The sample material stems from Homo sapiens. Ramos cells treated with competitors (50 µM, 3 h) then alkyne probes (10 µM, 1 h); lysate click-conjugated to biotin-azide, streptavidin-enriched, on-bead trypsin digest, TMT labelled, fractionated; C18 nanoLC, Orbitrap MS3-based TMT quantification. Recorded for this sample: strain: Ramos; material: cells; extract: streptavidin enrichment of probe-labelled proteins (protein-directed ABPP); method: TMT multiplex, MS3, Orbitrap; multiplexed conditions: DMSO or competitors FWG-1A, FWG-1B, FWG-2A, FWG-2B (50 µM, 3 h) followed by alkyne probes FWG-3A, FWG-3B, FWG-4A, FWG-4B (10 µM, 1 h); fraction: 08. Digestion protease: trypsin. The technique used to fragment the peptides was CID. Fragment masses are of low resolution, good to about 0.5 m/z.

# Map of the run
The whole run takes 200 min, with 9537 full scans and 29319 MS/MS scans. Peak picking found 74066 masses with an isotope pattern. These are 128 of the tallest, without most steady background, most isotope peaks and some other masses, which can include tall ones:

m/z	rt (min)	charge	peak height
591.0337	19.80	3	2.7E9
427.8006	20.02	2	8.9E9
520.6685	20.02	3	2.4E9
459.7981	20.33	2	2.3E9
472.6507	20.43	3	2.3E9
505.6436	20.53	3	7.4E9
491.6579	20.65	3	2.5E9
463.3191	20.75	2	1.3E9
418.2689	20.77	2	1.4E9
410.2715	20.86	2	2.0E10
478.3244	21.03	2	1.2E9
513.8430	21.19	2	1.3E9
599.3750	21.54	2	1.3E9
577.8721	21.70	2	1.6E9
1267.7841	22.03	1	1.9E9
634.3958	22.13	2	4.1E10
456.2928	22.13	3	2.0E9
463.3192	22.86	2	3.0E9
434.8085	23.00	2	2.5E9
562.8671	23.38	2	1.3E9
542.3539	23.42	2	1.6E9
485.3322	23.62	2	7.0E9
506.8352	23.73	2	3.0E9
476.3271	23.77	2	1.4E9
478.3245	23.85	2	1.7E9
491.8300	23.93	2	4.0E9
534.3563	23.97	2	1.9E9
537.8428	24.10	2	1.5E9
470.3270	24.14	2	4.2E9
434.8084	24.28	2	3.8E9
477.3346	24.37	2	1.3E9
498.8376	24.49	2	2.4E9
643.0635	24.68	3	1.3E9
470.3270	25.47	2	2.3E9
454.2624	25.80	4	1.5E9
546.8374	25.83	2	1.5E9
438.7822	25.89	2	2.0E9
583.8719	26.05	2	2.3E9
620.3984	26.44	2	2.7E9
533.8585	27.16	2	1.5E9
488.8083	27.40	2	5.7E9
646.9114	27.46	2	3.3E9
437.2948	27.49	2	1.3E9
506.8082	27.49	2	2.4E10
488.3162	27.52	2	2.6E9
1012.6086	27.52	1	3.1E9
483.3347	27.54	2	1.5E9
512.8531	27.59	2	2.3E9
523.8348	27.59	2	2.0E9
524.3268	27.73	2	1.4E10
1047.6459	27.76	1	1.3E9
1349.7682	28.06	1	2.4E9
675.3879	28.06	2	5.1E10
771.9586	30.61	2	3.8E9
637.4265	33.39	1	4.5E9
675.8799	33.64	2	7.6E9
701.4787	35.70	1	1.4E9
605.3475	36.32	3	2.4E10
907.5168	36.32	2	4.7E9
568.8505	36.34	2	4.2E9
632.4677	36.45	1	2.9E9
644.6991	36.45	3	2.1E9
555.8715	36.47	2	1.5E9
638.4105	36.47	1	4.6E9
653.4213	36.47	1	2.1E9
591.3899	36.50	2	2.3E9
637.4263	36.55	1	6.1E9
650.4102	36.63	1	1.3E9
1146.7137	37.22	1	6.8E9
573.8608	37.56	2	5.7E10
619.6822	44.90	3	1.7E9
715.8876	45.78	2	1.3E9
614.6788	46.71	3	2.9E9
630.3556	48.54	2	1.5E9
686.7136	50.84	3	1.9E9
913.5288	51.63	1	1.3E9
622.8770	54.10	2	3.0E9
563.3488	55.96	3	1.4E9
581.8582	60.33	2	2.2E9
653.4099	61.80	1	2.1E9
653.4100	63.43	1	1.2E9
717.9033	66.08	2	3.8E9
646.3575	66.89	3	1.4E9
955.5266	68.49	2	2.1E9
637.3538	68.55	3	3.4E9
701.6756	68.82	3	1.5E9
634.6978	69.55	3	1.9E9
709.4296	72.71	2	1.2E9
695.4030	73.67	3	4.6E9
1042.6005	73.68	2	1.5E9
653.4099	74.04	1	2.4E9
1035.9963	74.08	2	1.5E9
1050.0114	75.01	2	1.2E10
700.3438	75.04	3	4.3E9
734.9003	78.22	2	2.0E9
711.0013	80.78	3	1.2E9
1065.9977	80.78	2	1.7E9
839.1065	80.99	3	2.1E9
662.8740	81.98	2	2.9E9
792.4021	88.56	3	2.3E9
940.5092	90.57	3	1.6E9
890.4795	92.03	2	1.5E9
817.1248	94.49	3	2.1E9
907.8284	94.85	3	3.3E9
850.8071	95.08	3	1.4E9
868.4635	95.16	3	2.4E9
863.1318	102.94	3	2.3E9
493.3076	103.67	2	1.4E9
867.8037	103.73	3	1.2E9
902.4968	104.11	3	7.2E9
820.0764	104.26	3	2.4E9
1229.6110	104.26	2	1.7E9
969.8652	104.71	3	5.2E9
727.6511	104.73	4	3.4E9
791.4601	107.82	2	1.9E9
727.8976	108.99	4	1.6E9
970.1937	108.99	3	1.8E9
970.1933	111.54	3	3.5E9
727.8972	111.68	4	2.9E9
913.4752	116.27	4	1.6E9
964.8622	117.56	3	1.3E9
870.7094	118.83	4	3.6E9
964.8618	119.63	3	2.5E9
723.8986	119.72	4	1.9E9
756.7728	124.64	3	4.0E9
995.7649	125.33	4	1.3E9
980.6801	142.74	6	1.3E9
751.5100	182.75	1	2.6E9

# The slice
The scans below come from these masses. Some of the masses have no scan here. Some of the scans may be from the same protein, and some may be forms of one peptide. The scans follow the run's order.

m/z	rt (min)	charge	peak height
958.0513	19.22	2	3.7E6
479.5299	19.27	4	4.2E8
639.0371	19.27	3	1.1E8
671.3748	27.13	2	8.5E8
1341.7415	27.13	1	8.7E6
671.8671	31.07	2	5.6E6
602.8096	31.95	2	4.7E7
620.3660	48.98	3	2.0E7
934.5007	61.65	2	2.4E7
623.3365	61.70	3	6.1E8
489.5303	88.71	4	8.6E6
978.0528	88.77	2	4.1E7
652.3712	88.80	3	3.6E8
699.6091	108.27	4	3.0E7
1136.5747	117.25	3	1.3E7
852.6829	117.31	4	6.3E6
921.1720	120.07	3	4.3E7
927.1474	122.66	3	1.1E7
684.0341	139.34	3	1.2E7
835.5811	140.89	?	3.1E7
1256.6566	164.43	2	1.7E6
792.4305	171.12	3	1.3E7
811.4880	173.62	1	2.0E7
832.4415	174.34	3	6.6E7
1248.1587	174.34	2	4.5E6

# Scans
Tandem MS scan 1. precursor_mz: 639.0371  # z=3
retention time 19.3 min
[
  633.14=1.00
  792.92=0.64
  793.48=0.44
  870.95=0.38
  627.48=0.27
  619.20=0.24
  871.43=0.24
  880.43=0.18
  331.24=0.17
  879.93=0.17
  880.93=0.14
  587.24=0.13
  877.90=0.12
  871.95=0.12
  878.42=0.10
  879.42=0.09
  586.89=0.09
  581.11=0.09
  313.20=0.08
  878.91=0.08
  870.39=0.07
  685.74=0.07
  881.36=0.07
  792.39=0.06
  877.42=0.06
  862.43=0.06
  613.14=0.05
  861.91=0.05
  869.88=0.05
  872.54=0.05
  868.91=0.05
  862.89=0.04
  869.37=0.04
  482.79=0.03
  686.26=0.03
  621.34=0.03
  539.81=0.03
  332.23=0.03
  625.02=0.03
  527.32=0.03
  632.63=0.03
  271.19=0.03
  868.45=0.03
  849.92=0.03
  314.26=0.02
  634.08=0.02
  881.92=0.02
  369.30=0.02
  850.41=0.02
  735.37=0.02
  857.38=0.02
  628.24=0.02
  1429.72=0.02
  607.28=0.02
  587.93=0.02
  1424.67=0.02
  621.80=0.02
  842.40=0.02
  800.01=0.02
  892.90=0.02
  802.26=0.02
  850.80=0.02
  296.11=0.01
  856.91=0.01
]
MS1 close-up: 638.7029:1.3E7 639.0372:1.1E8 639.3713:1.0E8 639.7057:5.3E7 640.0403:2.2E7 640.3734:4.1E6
Suggested sequence: (tmtpro)-K(tmtpro)QVNYEVDRR
Assignment confidence: near certain, 99%
Source protein: Acetyl-CoA carboxylase 1 (ACACA, Q13085)
Ion assignments:
y2-18	313.20
y2	331.24
b1^2	369.30
b3^2	482.79
y4-18	527.32
b4^2	539.81
b9^3 or y9-18^2	581.11
b5^2	621.34
parent-18^3	633.14
b7^2	735.37
b8^2	792.92
b9^2	870.95

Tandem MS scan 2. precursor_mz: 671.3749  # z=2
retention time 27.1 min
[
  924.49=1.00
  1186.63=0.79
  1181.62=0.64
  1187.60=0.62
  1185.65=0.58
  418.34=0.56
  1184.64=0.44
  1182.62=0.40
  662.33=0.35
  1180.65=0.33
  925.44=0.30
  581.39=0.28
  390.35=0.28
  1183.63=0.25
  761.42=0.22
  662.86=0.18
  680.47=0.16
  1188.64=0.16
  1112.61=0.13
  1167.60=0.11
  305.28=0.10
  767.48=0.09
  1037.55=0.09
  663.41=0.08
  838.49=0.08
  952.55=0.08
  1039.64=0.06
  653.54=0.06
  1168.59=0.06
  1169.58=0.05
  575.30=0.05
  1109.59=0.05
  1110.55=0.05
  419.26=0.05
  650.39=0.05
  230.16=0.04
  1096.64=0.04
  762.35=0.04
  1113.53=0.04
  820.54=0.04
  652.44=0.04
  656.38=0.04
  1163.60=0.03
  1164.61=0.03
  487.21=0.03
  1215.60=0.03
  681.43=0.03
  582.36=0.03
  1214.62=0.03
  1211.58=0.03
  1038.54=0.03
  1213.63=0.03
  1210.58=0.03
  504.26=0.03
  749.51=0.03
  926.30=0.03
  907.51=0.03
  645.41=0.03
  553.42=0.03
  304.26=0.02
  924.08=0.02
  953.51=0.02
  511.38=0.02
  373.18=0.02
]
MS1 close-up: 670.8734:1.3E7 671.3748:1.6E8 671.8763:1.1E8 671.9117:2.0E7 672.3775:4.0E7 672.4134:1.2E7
Suggested sequence: (tmtpro)-IYVSANSGAR
Assignment confidence: near certain, 99%
Source protein: Acetyl-CoA carboxylase 1 (ACACA, Q13085)
Ion assignments:
y4-17	373.18
a1	390.35
b1	418.34
b1 13C	419.26
y5-17	487.21
y5	504.26
a2	553.42
y6	575.30
b2	581.39
b2 13C	582.36
y7-17	645.41
a3	652.44
y7	662.33
b3	680.47
b3 13C	681.43
b4-18	749.51
y8	761.42
y8 13C	762.35
b4	767.48
b5-18	820.54
b5	838.49
y9-17	907.51
y9	924.49
y9 13C	925.44
b6	952.55
b6 13C	953.51
b7	1039.64
b8	1096.64
b9	1167.60
b9 13C	1168.59

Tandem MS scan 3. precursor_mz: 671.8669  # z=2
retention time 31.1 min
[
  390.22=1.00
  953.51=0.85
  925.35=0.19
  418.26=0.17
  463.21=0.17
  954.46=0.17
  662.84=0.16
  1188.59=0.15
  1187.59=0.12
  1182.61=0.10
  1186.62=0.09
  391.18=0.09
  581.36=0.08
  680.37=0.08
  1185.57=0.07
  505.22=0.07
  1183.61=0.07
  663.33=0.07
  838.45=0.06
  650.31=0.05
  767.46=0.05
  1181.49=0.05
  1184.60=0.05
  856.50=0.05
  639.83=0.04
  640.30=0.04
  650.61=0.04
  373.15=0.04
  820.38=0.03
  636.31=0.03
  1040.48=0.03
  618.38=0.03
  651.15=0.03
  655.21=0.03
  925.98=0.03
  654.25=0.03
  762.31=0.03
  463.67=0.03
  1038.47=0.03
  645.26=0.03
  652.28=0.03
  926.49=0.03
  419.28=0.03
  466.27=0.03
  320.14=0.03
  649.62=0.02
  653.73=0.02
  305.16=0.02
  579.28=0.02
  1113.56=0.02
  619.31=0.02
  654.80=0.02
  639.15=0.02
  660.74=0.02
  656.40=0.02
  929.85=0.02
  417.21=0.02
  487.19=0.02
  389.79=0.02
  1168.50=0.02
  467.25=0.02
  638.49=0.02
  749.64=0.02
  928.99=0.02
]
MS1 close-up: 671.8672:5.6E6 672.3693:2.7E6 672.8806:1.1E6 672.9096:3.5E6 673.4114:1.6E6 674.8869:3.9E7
Relative to scan 2, this peptide measures about 0.98 Da heavier. The peaks in common include scan 2's b1, b2, b3, b4 and b5.
Suggested sequence: (tmtpro)-IYVSAN(deam)SGAR
Assignment confidence: near certain, 99%
Source protein: Acetyl-CoA carboxylase 1 (ACACA, Q13085)
Ion assignments:
y4	390.22
y4 13C	391.18
b1	418.26
b1 13C	419.28
y9^2	463.21
y5-18	487.19
y5	505.22
b2	581.36
y7-18	645.26
parent-18^2	662.84
b3	680.37
y8	762.31
b4	767.46
b5-18	820.38
b5	838.45
y9	925.35
b6	953.51
b6 13C	954.46
b7	1040.48
b9	1168.50

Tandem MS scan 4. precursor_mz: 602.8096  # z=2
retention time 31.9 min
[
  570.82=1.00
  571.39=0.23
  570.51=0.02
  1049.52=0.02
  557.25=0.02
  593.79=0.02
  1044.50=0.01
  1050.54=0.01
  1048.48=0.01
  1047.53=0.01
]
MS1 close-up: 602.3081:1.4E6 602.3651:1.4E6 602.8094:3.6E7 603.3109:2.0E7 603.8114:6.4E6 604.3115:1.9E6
Suggested sequence: (tmtpro)-M(ox)GGMVSFR
Assignment confidence: toss-up, 40%
Could also be: (tmtpro)-MGGM(ox)VSFR, long shot, 20%; none of these, toss-up, 40%
Localization is not certain.
Source protein: Acetyl-CoA carboxylase 1 (ACACA, Q13085), if the peptide is right
Ion assignments, taking the likeliest candidate: no assignments

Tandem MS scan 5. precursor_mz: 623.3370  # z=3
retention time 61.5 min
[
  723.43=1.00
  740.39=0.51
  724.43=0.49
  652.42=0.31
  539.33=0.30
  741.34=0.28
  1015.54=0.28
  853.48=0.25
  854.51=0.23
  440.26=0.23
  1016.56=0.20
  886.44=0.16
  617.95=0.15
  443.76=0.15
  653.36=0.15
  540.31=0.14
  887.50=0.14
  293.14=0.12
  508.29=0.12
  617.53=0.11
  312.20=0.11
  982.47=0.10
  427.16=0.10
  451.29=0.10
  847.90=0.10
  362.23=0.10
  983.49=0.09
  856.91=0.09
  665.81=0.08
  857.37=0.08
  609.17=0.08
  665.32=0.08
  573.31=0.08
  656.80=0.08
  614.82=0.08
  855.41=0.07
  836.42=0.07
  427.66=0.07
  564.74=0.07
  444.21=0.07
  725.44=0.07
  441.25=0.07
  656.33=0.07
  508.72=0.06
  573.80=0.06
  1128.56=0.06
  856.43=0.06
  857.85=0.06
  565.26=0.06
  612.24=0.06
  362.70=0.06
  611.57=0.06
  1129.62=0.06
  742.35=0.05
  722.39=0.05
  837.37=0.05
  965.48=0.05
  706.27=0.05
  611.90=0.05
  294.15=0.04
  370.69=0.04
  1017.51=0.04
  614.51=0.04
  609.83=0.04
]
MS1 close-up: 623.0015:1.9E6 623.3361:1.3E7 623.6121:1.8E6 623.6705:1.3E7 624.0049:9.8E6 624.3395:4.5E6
Suggested sequence: (tmtpro)-AYIAYELNSVQHR
Assignment confidence: near certain, 99%
Source protein: Acetyl-CoA carboxylase 1 (ACACA, Q13085)
Ion assignments:
y2	312.20
y6^2	370.69
y7^2	427.16
y3	440.26
y3 13C	441.25
b6^2	508.29
y4 or b2	539.33
y9^2	573.31
y10^2	609.17
parent-18^3	617.53
b3	652.42
b3 13C	653.36
y11^2 or b9^2	665.32
y6-18	722.39
b4	723.43
b4 13C	724.43
y6	740.39
y6 13C	741.34
y7-17	836.42
y7-17 13C	837.37
b12^2	847.90
y7	853.48
b5	886.44
y8-17	965.48
y8	982.47
b6	1015.54
b6 13C	1016.56

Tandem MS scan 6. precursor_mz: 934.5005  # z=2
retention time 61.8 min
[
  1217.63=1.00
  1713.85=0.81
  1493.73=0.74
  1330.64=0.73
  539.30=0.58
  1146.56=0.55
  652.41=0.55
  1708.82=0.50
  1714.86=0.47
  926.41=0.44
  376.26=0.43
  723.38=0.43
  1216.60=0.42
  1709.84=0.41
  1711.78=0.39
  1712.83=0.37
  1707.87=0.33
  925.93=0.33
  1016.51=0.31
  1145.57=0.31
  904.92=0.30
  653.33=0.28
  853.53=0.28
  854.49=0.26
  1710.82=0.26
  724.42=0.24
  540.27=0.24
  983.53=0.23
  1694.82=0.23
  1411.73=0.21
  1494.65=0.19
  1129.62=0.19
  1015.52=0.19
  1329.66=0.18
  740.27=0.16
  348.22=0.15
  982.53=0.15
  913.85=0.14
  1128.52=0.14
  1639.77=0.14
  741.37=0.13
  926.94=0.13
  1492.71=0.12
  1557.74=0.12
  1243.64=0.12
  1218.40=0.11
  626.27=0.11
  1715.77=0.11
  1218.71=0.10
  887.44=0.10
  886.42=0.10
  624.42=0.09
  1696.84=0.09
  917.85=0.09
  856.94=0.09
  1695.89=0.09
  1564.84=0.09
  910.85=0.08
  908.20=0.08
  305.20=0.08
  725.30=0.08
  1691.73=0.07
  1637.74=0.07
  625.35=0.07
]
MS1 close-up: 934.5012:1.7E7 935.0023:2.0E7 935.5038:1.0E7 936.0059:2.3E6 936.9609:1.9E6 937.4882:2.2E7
Same neutral mass as scan 5, in a different charge state and at about the same time. Recurring here: that scan's b3, b4, b5, b6, y6, y7 and y8.
Suggested sequence: (tmtpro)-AYIAYELNSVQHR
Assignment confidence: near certain, 99%
Source protein: Acetyl-CoA carboxylase 1 (ACACA, Q13085)
Ion assignments:
a1	348.22
b1	376.26
y4 or b2	539.30
a3	624.42
y5	626.27
b3	652.41
b3 13C	653.33
b4	723.38
b4 13C	724.42
y6	740.27
y7	853.53
b5	886.42
parent-18^2	925.93
parent-17^2	926.41
y8	982.53
b6	1015.52
y9-17 or b7	1128.52
y9	1145.57
y10	1216.60
y11 or b9	1329.66
b10-17	1411.73
y12	1492.71

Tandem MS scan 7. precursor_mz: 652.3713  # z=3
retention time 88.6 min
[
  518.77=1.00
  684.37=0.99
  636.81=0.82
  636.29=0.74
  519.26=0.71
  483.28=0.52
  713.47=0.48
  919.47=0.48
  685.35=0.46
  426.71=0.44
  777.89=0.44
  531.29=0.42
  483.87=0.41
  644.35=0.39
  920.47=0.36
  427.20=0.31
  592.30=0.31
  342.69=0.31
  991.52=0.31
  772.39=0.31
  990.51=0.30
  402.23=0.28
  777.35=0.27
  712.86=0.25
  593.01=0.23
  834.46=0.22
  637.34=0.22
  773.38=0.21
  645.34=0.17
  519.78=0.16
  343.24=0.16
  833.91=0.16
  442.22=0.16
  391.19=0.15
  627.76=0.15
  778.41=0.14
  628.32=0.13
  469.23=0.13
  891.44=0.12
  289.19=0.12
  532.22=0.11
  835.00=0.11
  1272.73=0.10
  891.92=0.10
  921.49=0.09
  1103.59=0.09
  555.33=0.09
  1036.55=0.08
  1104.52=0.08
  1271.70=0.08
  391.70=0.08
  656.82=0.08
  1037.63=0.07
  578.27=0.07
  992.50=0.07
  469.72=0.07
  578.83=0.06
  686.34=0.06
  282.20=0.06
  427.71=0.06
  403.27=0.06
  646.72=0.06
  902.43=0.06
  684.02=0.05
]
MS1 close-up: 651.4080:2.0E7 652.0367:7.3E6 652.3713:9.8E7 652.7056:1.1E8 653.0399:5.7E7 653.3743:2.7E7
Suggested sequence: (tmtpro)-HLEPALAFQLELNR
Assignment confidence: near certain, 99%
Source protein: Acetyl-CoA carboxylase 1 (ACACA, Q13085) (or a close relative)
Ion assignments:
y2	289.19
b3^2	342.69
b4^2	391.19
y3	402.23
y3 13C	403.27
b5^2	426.71
b1	442.22
b6^2	483.28
b7^2	518.77
y4	531.29
y4 13C	532.22
b2	555.33
y10-18^2	578.83
b8^2	592.30
y11^2	636.81
y5	644.35
y5 13C	645.34
b9^2	656.82
b3	684.37
b3 13C	685.35
b10^2	712.86
y6	772.39
b11^2	777.89
b12^2	833.91
b13^2	891.44
y7-17	902.43
y7	919.47
y8	990.51
b7	1036.55
y9	1103.59
y11	1271.70

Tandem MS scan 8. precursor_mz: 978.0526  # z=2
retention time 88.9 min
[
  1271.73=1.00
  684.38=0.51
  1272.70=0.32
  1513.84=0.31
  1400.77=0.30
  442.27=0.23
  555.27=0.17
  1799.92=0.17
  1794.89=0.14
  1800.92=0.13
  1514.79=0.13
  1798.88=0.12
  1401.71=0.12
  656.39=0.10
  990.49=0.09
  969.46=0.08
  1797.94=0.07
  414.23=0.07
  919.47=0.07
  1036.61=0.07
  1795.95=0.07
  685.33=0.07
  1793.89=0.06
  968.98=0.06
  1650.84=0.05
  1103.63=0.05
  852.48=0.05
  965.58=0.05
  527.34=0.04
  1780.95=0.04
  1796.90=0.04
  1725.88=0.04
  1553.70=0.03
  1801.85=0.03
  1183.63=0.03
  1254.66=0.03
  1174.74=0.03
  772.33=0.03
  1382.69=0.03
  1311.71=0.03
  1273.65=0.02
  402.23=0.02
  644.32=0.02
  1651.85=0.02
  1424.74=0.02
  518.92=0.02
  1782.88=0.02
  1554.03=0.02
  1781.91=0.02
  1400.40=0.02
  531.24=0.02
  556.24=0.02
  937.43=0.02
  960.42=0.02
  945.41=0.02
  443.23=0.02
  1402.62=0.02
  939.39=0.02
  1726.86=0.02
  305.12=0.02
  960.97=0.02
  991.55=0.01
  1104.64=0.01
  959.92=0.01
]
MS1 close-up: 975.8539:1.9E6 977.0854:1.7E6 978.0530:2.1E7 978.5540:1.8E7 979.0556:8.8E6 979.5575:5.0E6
The same neutral mass as scan 7, in a different charge state and at about the same time. The peaks in common include that scan's y3, y4, y5, y6, y7, y8, y9 and y11.
Suggested sequence: (tmtpro)-HLEPALAFQLELNR
Assignment confidence: near certain, 99%
Source protein: Acetyl-CoA carboxylase 1 (ACACA, Q13085) (or a close relative)
Ion assignments:
y3	402.23
a1	414.23
b1	442.27
b1 13C	443.23
b7^2	518.92
a2	527.34
y4	531.24
b2	555.27
b2 13C	556.24
y5	644.32
a3	656.39
b3	684.38
b3 13C	685.33
y6	772.33
b5	852.48
y7	919.47
b6	965.58
parent-18^2	968.98
y8	990.49
y8 13C	991.55
b7	1036.61
y9	1103.63
y9 13C	1104.64
y10	1174.74
b8	1183.63
y11-17	1254.66
y11	1271.73
y11 13C	1272.70
b9	1311.71
y12-18	1382.69
y12	1400.77
y12 13C	1401.71
b10	1424.74
y13	1513.84
y13 13C	1514.79
b11	1554.03
b13	1780.95
b13 13C	1781.91

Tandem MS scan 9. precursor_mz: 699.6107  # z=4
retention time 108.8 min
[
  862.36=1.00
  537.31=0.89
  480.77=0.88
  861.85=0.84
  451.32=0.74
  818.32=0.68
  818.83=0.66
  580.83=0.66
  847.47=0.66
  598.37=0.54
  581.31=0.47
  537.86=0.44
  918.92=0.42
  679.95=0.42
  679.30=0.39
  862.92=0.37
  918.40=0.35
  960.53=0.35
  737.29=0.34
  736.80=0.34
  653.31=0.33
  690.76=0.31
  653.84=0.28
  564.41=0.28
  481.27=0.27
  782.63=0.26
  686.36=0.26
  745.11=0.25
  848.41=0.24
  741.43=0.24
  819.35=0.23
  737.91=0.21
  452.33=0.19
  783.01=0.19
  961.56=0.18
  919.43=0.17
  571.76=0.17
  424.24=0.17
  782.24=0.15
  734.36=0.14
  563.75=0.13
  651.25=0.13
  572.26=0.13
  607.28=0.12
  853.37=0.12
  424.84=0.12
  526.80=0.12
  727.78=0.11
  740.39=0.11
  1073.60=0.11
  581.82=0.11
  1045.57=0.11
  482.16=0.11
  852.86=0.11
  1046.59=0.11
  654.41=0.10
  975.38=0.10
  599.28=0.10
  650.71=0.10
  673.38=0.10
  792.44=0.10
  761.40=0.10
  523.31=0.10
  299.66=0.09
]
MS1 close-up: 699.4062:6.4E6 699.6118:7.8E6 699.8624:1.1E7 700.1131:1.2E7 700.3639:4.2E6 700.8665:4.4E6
Suggested sequence: (tmtpro)-LSDGGLLLSYDGSSYTTYM(ox)K(tmtpro)
Assignment confidence: near certain, 99%
Source protein: Acetyl-CoA carboxylase 1 (ACACA, Q13085)
Ion assignments:
y2^2	299.66
y1	451.32
y1 13C	452.33
y6^2	563.75
y2	598.37
y2 13C	599.28
y7^2	607.28
y9^2	679.30
b5	734.36
y10^2	737.29
y3	761.40
b13-18^2	783.01
y11^2	818.32
b6	847.47
b6 13C	848.41
y12^2	861.85
y13^2	918.92
b7	960.53
b7 13C	961.56
b8	1073.60

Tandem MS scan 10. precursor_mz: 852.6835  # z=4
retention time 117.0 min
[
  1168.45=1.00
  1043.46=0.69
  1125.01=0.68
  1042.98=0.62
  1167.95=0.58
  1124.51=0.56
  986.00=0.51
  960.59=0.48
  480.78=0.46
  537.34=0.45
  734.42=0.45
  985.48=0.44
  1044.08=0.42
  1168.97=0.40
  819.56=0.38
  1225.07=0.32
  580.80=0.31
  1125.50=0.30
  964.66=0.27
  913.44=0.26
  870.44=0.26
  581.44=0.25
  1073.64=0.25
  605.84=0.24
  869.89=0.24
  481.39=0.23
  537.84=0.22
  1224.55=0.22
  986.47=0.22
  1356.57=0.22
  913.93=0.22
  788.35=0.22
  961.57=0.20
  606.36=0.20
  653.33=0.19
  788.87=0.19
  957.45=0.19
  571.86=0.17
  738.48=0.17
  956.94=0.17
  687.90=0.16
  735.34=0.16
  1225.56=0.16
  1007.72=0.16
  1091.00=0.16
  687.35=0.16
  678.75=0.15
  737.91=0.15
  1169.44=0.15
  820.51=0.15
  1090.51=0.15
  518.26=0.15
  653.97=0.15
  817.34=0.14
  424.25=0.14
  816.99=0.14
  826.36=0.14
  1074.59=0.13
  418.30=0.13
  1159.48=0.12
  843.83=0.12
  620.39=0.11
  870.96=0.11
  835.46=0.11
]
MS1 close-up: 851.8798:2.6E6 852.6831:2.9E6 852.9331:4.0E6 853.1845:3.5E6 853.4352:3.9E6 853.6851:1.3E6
Against scan 9, this peptide measures about 612.29 Da heavier. Shared peaks include that scan's b5, b7 and b8. Moved by the same mass, divided by the ion's charge: scan 9's y2^2 to 605.84 (y7^2 here), y7^2 to 913.44 (y12^2 here), y9^2 to 985.48 (y14^2 here), y10^2 to 1043.46 (y15^2 here), y12^2 to 1168.45 (y17^2 here).
Suggested sequence: (tmtpro)-LSDGGLLLSYDGSSYTTYMK(tmtpro)EEVDR
Assignment confidence: near certain, 99%
Source protein: Acetyl-CoA carboxylase 1 (ACACA, Q13085)
Ion assignments:
b1	418.30
y4	518.26
y7^2	605.84
b3	620.39
y8^2	687.35
b5	734.42
b5 13C	735.34
y9^2	737.91
y18^3	816.99
b14^2	835.46
y12^2	913.44
y13^2	957.45
b7	960.59
b7 13C	961.57
y14^2	985.48
y15^2	1043.46
b8	1073.64
b8 13C	1074.59
y16^2	1125.01
y17^2	1168.45
y18^2	1225.07

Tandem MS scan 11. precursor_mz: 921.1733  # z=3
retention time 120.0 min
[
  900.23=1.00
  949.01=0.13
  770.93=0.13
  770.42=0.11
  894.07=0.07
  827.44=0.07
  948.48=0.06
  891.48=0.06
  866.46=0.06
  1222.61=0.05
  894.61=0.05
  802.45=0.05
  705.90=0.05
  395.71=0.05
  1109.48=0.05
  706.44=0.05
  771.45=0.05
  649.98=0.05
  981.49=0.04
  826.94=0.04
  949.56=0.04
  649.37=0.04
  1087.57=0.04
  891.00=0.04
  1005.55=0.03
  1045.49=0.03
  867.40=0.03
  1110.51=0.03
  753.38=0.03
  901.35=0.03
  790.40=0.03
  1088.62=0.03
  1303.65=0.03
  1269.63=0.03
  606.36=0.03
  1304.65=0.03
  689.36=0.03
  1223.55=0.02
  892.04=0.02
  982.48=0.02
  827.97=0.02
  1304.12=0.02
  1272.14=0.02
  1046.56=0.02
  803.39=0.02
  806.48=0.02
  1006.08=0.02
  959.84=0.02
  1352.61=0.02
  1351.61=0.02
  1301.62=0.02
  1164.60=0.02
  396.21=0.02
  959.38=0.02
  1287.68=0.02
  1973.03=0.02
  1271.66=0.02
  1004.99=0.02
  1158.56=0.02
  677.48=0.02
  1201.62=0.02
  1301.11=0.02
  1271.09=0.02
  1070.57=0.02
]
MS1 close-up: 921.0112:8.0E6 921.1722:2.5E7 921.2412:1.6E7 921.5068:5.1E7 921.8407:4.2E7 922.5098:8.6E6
Suggested sequence: (tmtpro)-TLRDPSLPLLELQDIM(ox)TSVSGR
Assignment confidence: near certain, 99%
Source protein: Acetyl-CoA carboxylase 1 (ACACA, Q13085)
Ion assignments:
b4^2	395.71
y6	606.36
b9^2	649.37
b10^2	705.90
y7	753.38
b11^2	770.93
b4	790.40
b12^2	826.94
y8	866.46
y8 13C	867.40
b13^2	891.00
y16^2	894.61
b14^2	949.01
y9	981.49
y9 13C	982.48
b7	1087.57
b7 13C	1088.62
y10	1109.48
y10 13C	1110.51
y11	1222.61
y11 13C	1223.55
y12	1351.61
y12 13C	1352.61

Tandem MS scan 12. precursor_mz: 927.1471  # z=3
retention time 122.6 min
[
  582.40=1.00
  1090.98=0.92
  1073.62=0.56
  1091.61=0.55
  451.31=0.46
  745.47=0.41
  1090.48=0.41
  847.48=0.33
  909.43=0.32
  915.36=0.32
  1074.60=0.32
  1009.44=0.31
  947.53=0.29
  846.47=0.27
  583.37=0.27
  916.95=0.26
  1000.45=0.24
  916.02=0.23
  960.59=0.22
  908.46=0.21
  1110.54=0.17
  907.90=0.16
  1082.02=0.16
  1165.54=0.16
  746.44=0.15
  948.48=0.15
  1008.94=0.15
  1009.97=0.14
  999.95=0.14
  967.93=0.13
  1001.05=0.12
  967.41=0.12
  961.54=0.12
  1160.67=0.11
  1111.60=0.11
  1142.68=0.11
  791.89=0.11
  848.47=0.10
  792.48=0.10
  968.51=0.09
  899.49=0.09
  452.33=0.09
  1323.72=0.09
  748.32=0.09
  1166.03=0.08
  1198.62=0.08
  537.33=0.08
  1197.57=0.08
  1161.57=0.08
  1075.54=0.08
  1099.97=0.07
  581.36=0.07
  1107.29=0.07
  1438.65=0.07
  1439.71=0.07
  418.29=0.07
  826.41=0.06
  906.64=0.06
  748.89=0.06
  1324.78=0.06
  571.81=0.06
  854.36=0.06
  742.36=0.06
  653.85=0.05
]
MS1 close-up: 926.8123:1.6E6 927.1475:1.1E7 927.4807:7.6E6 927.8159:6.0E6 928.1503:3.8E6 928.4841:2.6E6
Compared with scan 9, the neutral mass is about 15.99 Da lighter. Shared peaks include that scan's b6, b7, b8 and y1. Moved by the same mass: scan 9's y2 to 582.40, y3 to 745.47.
Suggested sequence: (tmtpro)-LSDGGLLLSYDGSSYTTYMK(tmtpro)
Assignment confidence: near certain, 99%
Source protein: Acetyl-CoA carboxylase 1 (ACACA, Q13085)
Ion assignments:
b1	418.29
y1	451.31
y1 13C	452.33
b8^2	537.33
y2	582.40
y2 13C	583.37
y3	745.47
y3 13C	746.44
b12^2	748.32
b13^2	791.89
b14-18^2	826.41
y4	846.47
b6	847.48
b6 13C	848.47
y12^2	854.36
b15^2	916.95
y5	947.53
y5 13C	948.48
b7	960.59
b7 13C	961.54
b16^2	967.93
b8	1073.62
b8 13C	1074.60
b18-18^2	1090.48
y6	1110.54
y6 13C	1111.60
b9-18	1142.68
b9	1160.67
b9 13C	1161.57
b19^2	1165.54
y7	1197.57
b10	1323.72
b10 13C	1324.78

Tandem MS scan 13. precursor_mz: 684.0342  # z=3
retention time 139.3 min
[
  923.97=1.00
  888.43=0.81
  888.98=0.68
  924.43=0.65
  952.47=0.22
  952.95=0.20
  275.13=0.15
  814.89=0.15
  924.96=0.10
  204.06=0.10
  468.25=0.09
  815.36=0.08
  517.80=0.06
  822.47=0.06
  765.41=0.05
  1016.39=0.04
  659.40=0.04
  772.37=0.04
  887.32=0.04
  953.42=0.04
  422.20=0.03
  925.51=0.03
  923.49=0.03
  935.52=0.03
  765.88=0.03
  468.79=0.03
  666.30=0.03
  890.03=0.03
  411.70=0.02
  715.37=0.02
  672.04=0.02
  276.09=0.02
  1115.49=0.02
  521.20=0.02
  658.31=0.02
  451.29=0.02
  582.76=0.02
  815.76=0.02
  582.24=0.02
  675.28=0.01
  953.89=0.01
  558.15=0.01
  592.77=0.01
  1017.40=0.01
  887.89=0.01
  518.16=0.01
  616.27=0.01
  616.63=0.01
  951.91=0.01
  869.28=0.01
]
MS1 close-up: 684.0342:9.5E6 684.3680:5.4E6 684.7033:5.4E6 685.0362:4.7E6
Suggested sequence: (tmtpro)-LIQYIVEDGGHVFAGQ
Assignment confidence: near certain, 99%
Source protein: Acetyl-CoA carboxylase 1 (ACACA, Q13085)
Ion assignments:
y2	204.06
y3	275.13
b4^2	411.70
y4	422.20
b5^2	468.25
b6^2	517.80
b3	659.40
y7	715.37
b11^2	765.41
y8	772.37
b12^2	814.89
b4	822.47
y9	887.32
b13^2	888.43
b14^2	923.97
b5	935.52
b15^2	952.47
y10	1016.39
y10 13C	1017.40
y11	1115.49

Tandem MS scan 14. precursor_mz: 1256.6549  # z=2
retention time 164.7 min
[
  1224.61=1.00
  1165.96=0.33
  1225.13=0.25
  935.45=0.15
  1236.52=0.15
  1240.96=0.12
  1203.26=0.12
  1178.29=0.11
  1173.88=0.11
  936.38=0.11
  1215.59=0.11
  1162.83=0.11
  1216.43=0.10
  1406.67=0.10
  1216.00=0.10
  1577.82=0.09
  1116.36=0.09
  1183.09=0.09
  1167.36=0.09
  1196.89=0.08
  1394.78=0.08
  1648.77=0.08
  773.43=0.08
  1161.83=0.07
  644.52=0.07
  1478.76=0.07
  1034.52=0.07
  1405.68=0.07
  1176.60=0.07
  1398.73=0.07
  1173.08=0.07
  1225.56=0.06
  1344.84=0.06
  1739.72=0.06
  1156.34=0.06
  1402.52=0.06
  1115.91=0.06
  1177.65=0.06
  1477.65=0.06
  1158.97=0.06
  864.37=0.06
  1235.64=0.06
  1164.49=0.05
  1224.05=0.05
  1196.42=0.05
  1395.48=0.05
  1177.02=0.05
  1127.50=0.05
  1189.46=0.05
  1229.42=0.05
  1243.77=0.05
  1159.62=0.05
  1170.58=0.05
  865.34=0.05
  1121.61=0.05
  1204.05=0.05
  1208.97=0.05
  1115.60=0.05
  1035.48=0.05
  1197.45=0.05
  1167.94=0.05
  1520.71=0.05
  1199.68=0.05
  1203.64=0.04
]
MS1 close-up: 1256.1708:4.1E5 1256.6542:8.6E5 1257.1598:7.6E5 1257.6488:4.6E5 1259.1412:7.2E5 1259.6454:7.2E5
Suggested sequence: (tmtpro)-LLLEAM(ox)DELEVAFNNTNVR selected as M+1
Assignment confidence: very likely, 90%
Source protein: Acetyl-CoA carboxylase 1 (ACACA, Q13085)
Ion assignments:
b3	644.52
b4	773.43
y7	864.37
y8	935.45
y8 13C	936.38
y9	1034.52
y9 13C	1035.48
b8	1235.64
y12	1405.68
b10	1477.65
y13	1520.71

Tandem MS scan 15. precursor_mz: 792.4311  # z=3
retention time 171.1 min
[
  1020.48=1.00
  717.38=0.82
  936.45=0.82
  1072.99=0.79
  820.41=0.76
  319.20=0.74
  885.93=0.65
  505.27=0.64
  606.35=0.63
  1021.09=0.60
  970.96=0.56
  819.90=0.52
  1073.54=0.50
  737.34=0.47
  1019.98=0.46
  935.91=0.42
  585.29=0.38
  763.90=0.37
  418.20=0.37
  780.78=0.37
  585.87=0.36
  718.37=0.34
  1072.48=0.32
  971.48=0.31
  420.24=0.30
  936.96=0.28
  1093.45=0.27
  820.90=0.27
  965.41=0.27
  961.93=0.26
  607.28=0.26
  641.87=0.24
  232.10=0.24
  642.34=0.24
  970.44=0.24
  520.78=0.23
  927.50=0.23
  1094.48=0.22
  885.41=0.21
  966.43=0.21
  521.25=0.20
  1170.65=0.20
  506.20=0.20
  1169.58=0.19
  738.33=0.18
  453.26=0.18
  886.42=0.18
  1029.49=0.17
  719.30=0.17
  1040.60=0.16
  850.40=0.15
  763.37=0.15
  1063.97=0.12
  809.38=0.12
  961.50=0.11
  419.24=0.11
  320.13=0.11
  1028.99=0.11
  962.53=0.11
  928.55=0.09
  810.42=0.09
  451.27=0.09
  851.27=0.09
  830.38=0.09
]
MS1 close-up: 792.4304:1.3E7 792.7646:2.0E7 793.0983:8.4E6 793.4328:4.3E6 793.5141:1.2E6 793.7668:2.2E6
Suggested sequence: (tmtpro)-DPSLPLLELQDIMTSVSGR
Assignment confidence: near certain, 99%
Source protein: Acetyl-CoA carboxylase 1 (ACACA, Q13085)
Ion assignments:
y2	232.10
y3	319.20
y4	418.20
y4 13C	419.24
b1	420.24
y5	505.27
y5 13C	506.20
y6	606.35
y6 13C	607.28
b9^2	641.87
b4	717.38
b4 13C	718.37
y7	737.34
y7 13C	738.33
b11^2	763.90
b12^2	820.41
y15^2	830.38
y8	850.40
y8 13C	851.27
b13^2	885.41
b6	927.50
b6 13C	928.55
b14^2	936.45
y9	965.41
y9 13C	966.43
b16^2	1028.99
b7	1040.60
b17^2	1072.99
y10	1093.45
y10 13C	1094.48
b8	1169.58

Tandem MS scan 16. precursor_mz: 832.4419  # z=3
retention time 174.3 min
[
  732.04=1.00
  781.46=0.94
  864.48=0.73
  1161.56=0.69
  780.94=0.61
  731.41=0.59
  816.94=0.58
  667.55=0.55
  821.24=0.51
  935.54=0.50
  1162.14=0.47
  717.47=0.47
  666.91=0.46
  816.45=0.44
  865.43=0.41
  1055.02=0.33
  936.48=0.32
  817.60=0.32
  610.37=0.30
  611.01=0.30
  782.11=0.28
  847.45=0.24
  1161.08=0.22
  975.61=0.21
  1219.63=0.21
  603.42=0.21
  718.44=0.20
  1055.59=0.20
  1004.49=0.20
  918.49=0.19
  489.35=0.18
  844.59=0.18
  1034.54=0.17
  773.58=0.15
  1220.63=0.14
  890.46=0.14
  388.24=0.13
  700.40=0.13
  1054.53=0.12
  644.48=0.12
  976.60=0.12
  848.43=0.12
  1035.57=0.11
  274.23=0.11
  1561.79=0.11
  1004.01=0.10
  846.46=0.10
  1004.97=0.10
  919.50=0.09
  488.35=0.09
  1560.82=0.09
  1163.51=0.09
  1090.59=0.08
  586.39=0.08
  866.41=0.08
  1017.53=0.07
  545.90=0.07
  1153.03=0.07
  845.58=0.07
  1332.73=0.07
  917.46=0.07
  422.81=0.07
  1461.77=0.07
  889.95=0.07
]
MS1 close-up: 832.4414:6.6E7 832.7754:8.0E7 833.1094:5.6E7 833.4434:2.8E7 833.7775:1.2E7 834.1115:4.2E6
Suggested sequence: (tmtpro)-LLLEAMDELEVAFNNTNVR
Assignment confidence: near certain, 99%
Source protein: Acetyl-CoA carboxylase 1 (ACACA, Q13085)
Ion assignments:
y2	274.23
y3	388.24
b5^2	422.81
b6^2	488.35
y4	489.35
b7^2	545.90
y5-17	586.39
y5	603.42
b8^2	610.37
b3	644.48
b9^2	666.91
y6-17	700.40
y6	717.47
y6 13C	718.44
b10^2	731.41
b4	773.58
b11^2	780.94
b12^2	816.94
b5	844.59
b5 13C	845.58
y7-18	846.46
y7-17	847.45
y7-17 13C	848.43
y7	864.48
y7 13C	865.43
b13^2	890.46
y8-17	918.49
y8-17 13C	919.50
y8	935.54
y8 13C	936.48
b6	975.61
b6 13C	976.60
b15^2	1004.49
y9-17	1017.53
y9	1034.54
y9 13C	1035.57
b16^2	1055.02
b7	1090.59
b18^2	1161.56
y10	1163.51
b8	1219.63
b8 13C	1220.63
b9	1332.73
b10	1461.77
b11	1560.82
b11 13C	1561.79

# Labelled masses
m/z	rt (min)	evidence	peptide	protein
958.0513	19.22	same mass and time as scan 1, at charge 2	(tmtpro)-K(tmtpro)QVNYEVDRR	ACACA
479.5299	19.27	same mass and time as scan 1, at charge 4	(tmtpro)-K(tmtpro)QVNYEVDRR	ACACA
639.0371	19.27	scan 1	(tmtpro)-K(tmtpro)QVNYEVDRR	ACACA
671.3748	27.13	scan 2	(tmtpro)-IYVSANSGAR	ACACA
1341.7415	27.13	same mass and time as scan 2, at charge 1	(tmtpro)-IYVSANSGAR	ACACA
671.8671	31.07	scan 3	(tmtpro)-IYVSAN(deam)SGAR	ACACA
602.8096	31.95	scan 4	(tmtpro)-M(ox)GGMVSFR (only a guess)	ACACA, if the peptide is right
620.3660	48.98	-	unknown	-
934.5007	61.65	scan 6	(tmtpro)-AYIAYELNSVQHR	ACACA
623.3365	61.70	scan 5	(tmtpro)-AYIAYELNSVQHR	ACACA
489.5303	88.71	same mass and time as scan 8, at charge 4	(tmtpro)-HLEPALAFQLELNR	ACACA (or a close relative)
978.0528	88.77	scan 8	(tmtpro)-HLEPALAFQLELNR	ACACA (or a close relative)
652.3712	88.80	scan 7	(tmtpro)-HLEPALAFQLELNR	ACACA (or a close relative)
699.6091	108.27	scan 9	(tmtpro)-LSDGGLLLSYDGSSYTTYM(ox)K(tmtpro)	ACACA
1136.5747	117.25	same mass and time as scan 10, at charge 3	(tmtpro)-LSDGGLLLSYDGSSYTTYMK(tmtpro)EEVDR	ACACA
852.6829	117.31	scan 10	(tmtpro)-LSDGGLLLSYDGSSYTTYMK(tmtpro)EEVDR	ACACA
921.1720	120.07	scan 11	(tmtpro)-TLRDPSLPLLELQDIM(ox)TSVSGR	ACACA
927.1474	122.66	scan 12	(tmtpro)-LSDGGLLLSYDGSSYTTYMK(tmtpro)	ACACA
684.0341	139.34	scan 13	(tmtpro)-LIQYIVEDGGHVFAGQ	ACACA
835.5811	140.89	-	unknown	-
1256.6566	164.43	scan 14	(tmtpro)-LLLEAM(ox)DELEVAFNNTNVR selected as M+1	ACACA
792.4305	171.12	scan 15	(tmtpro)-DPSLPLLELQDIMTSVSGR	ACACA
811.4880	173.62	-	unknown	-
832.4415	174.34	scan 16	(tmtpro)-LLLEAMDELEVAFNNTNVR	ACACA
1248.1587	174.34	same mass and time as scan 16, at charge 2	(tmtpro)-LLLEAMDELEVAFNNTNVR	ACACA

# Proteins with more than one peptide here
- Scans 1, 2, 3, 5, 6, 7, 8, 9, 10, 11, 12, 13, 14, 15 and 16: 10 peptides of Acetyl-CoA carboxylase 1 (ACACA, Q13085). These scans cover residues 709-733, 762-777, 888-909, 1157-1169, 1338-1347, 1372-1385, 1449-1467 and 1714-1723 of its 2346 residues. 1 of the peptides could also come from a close relative. Scan 4 may belong here too.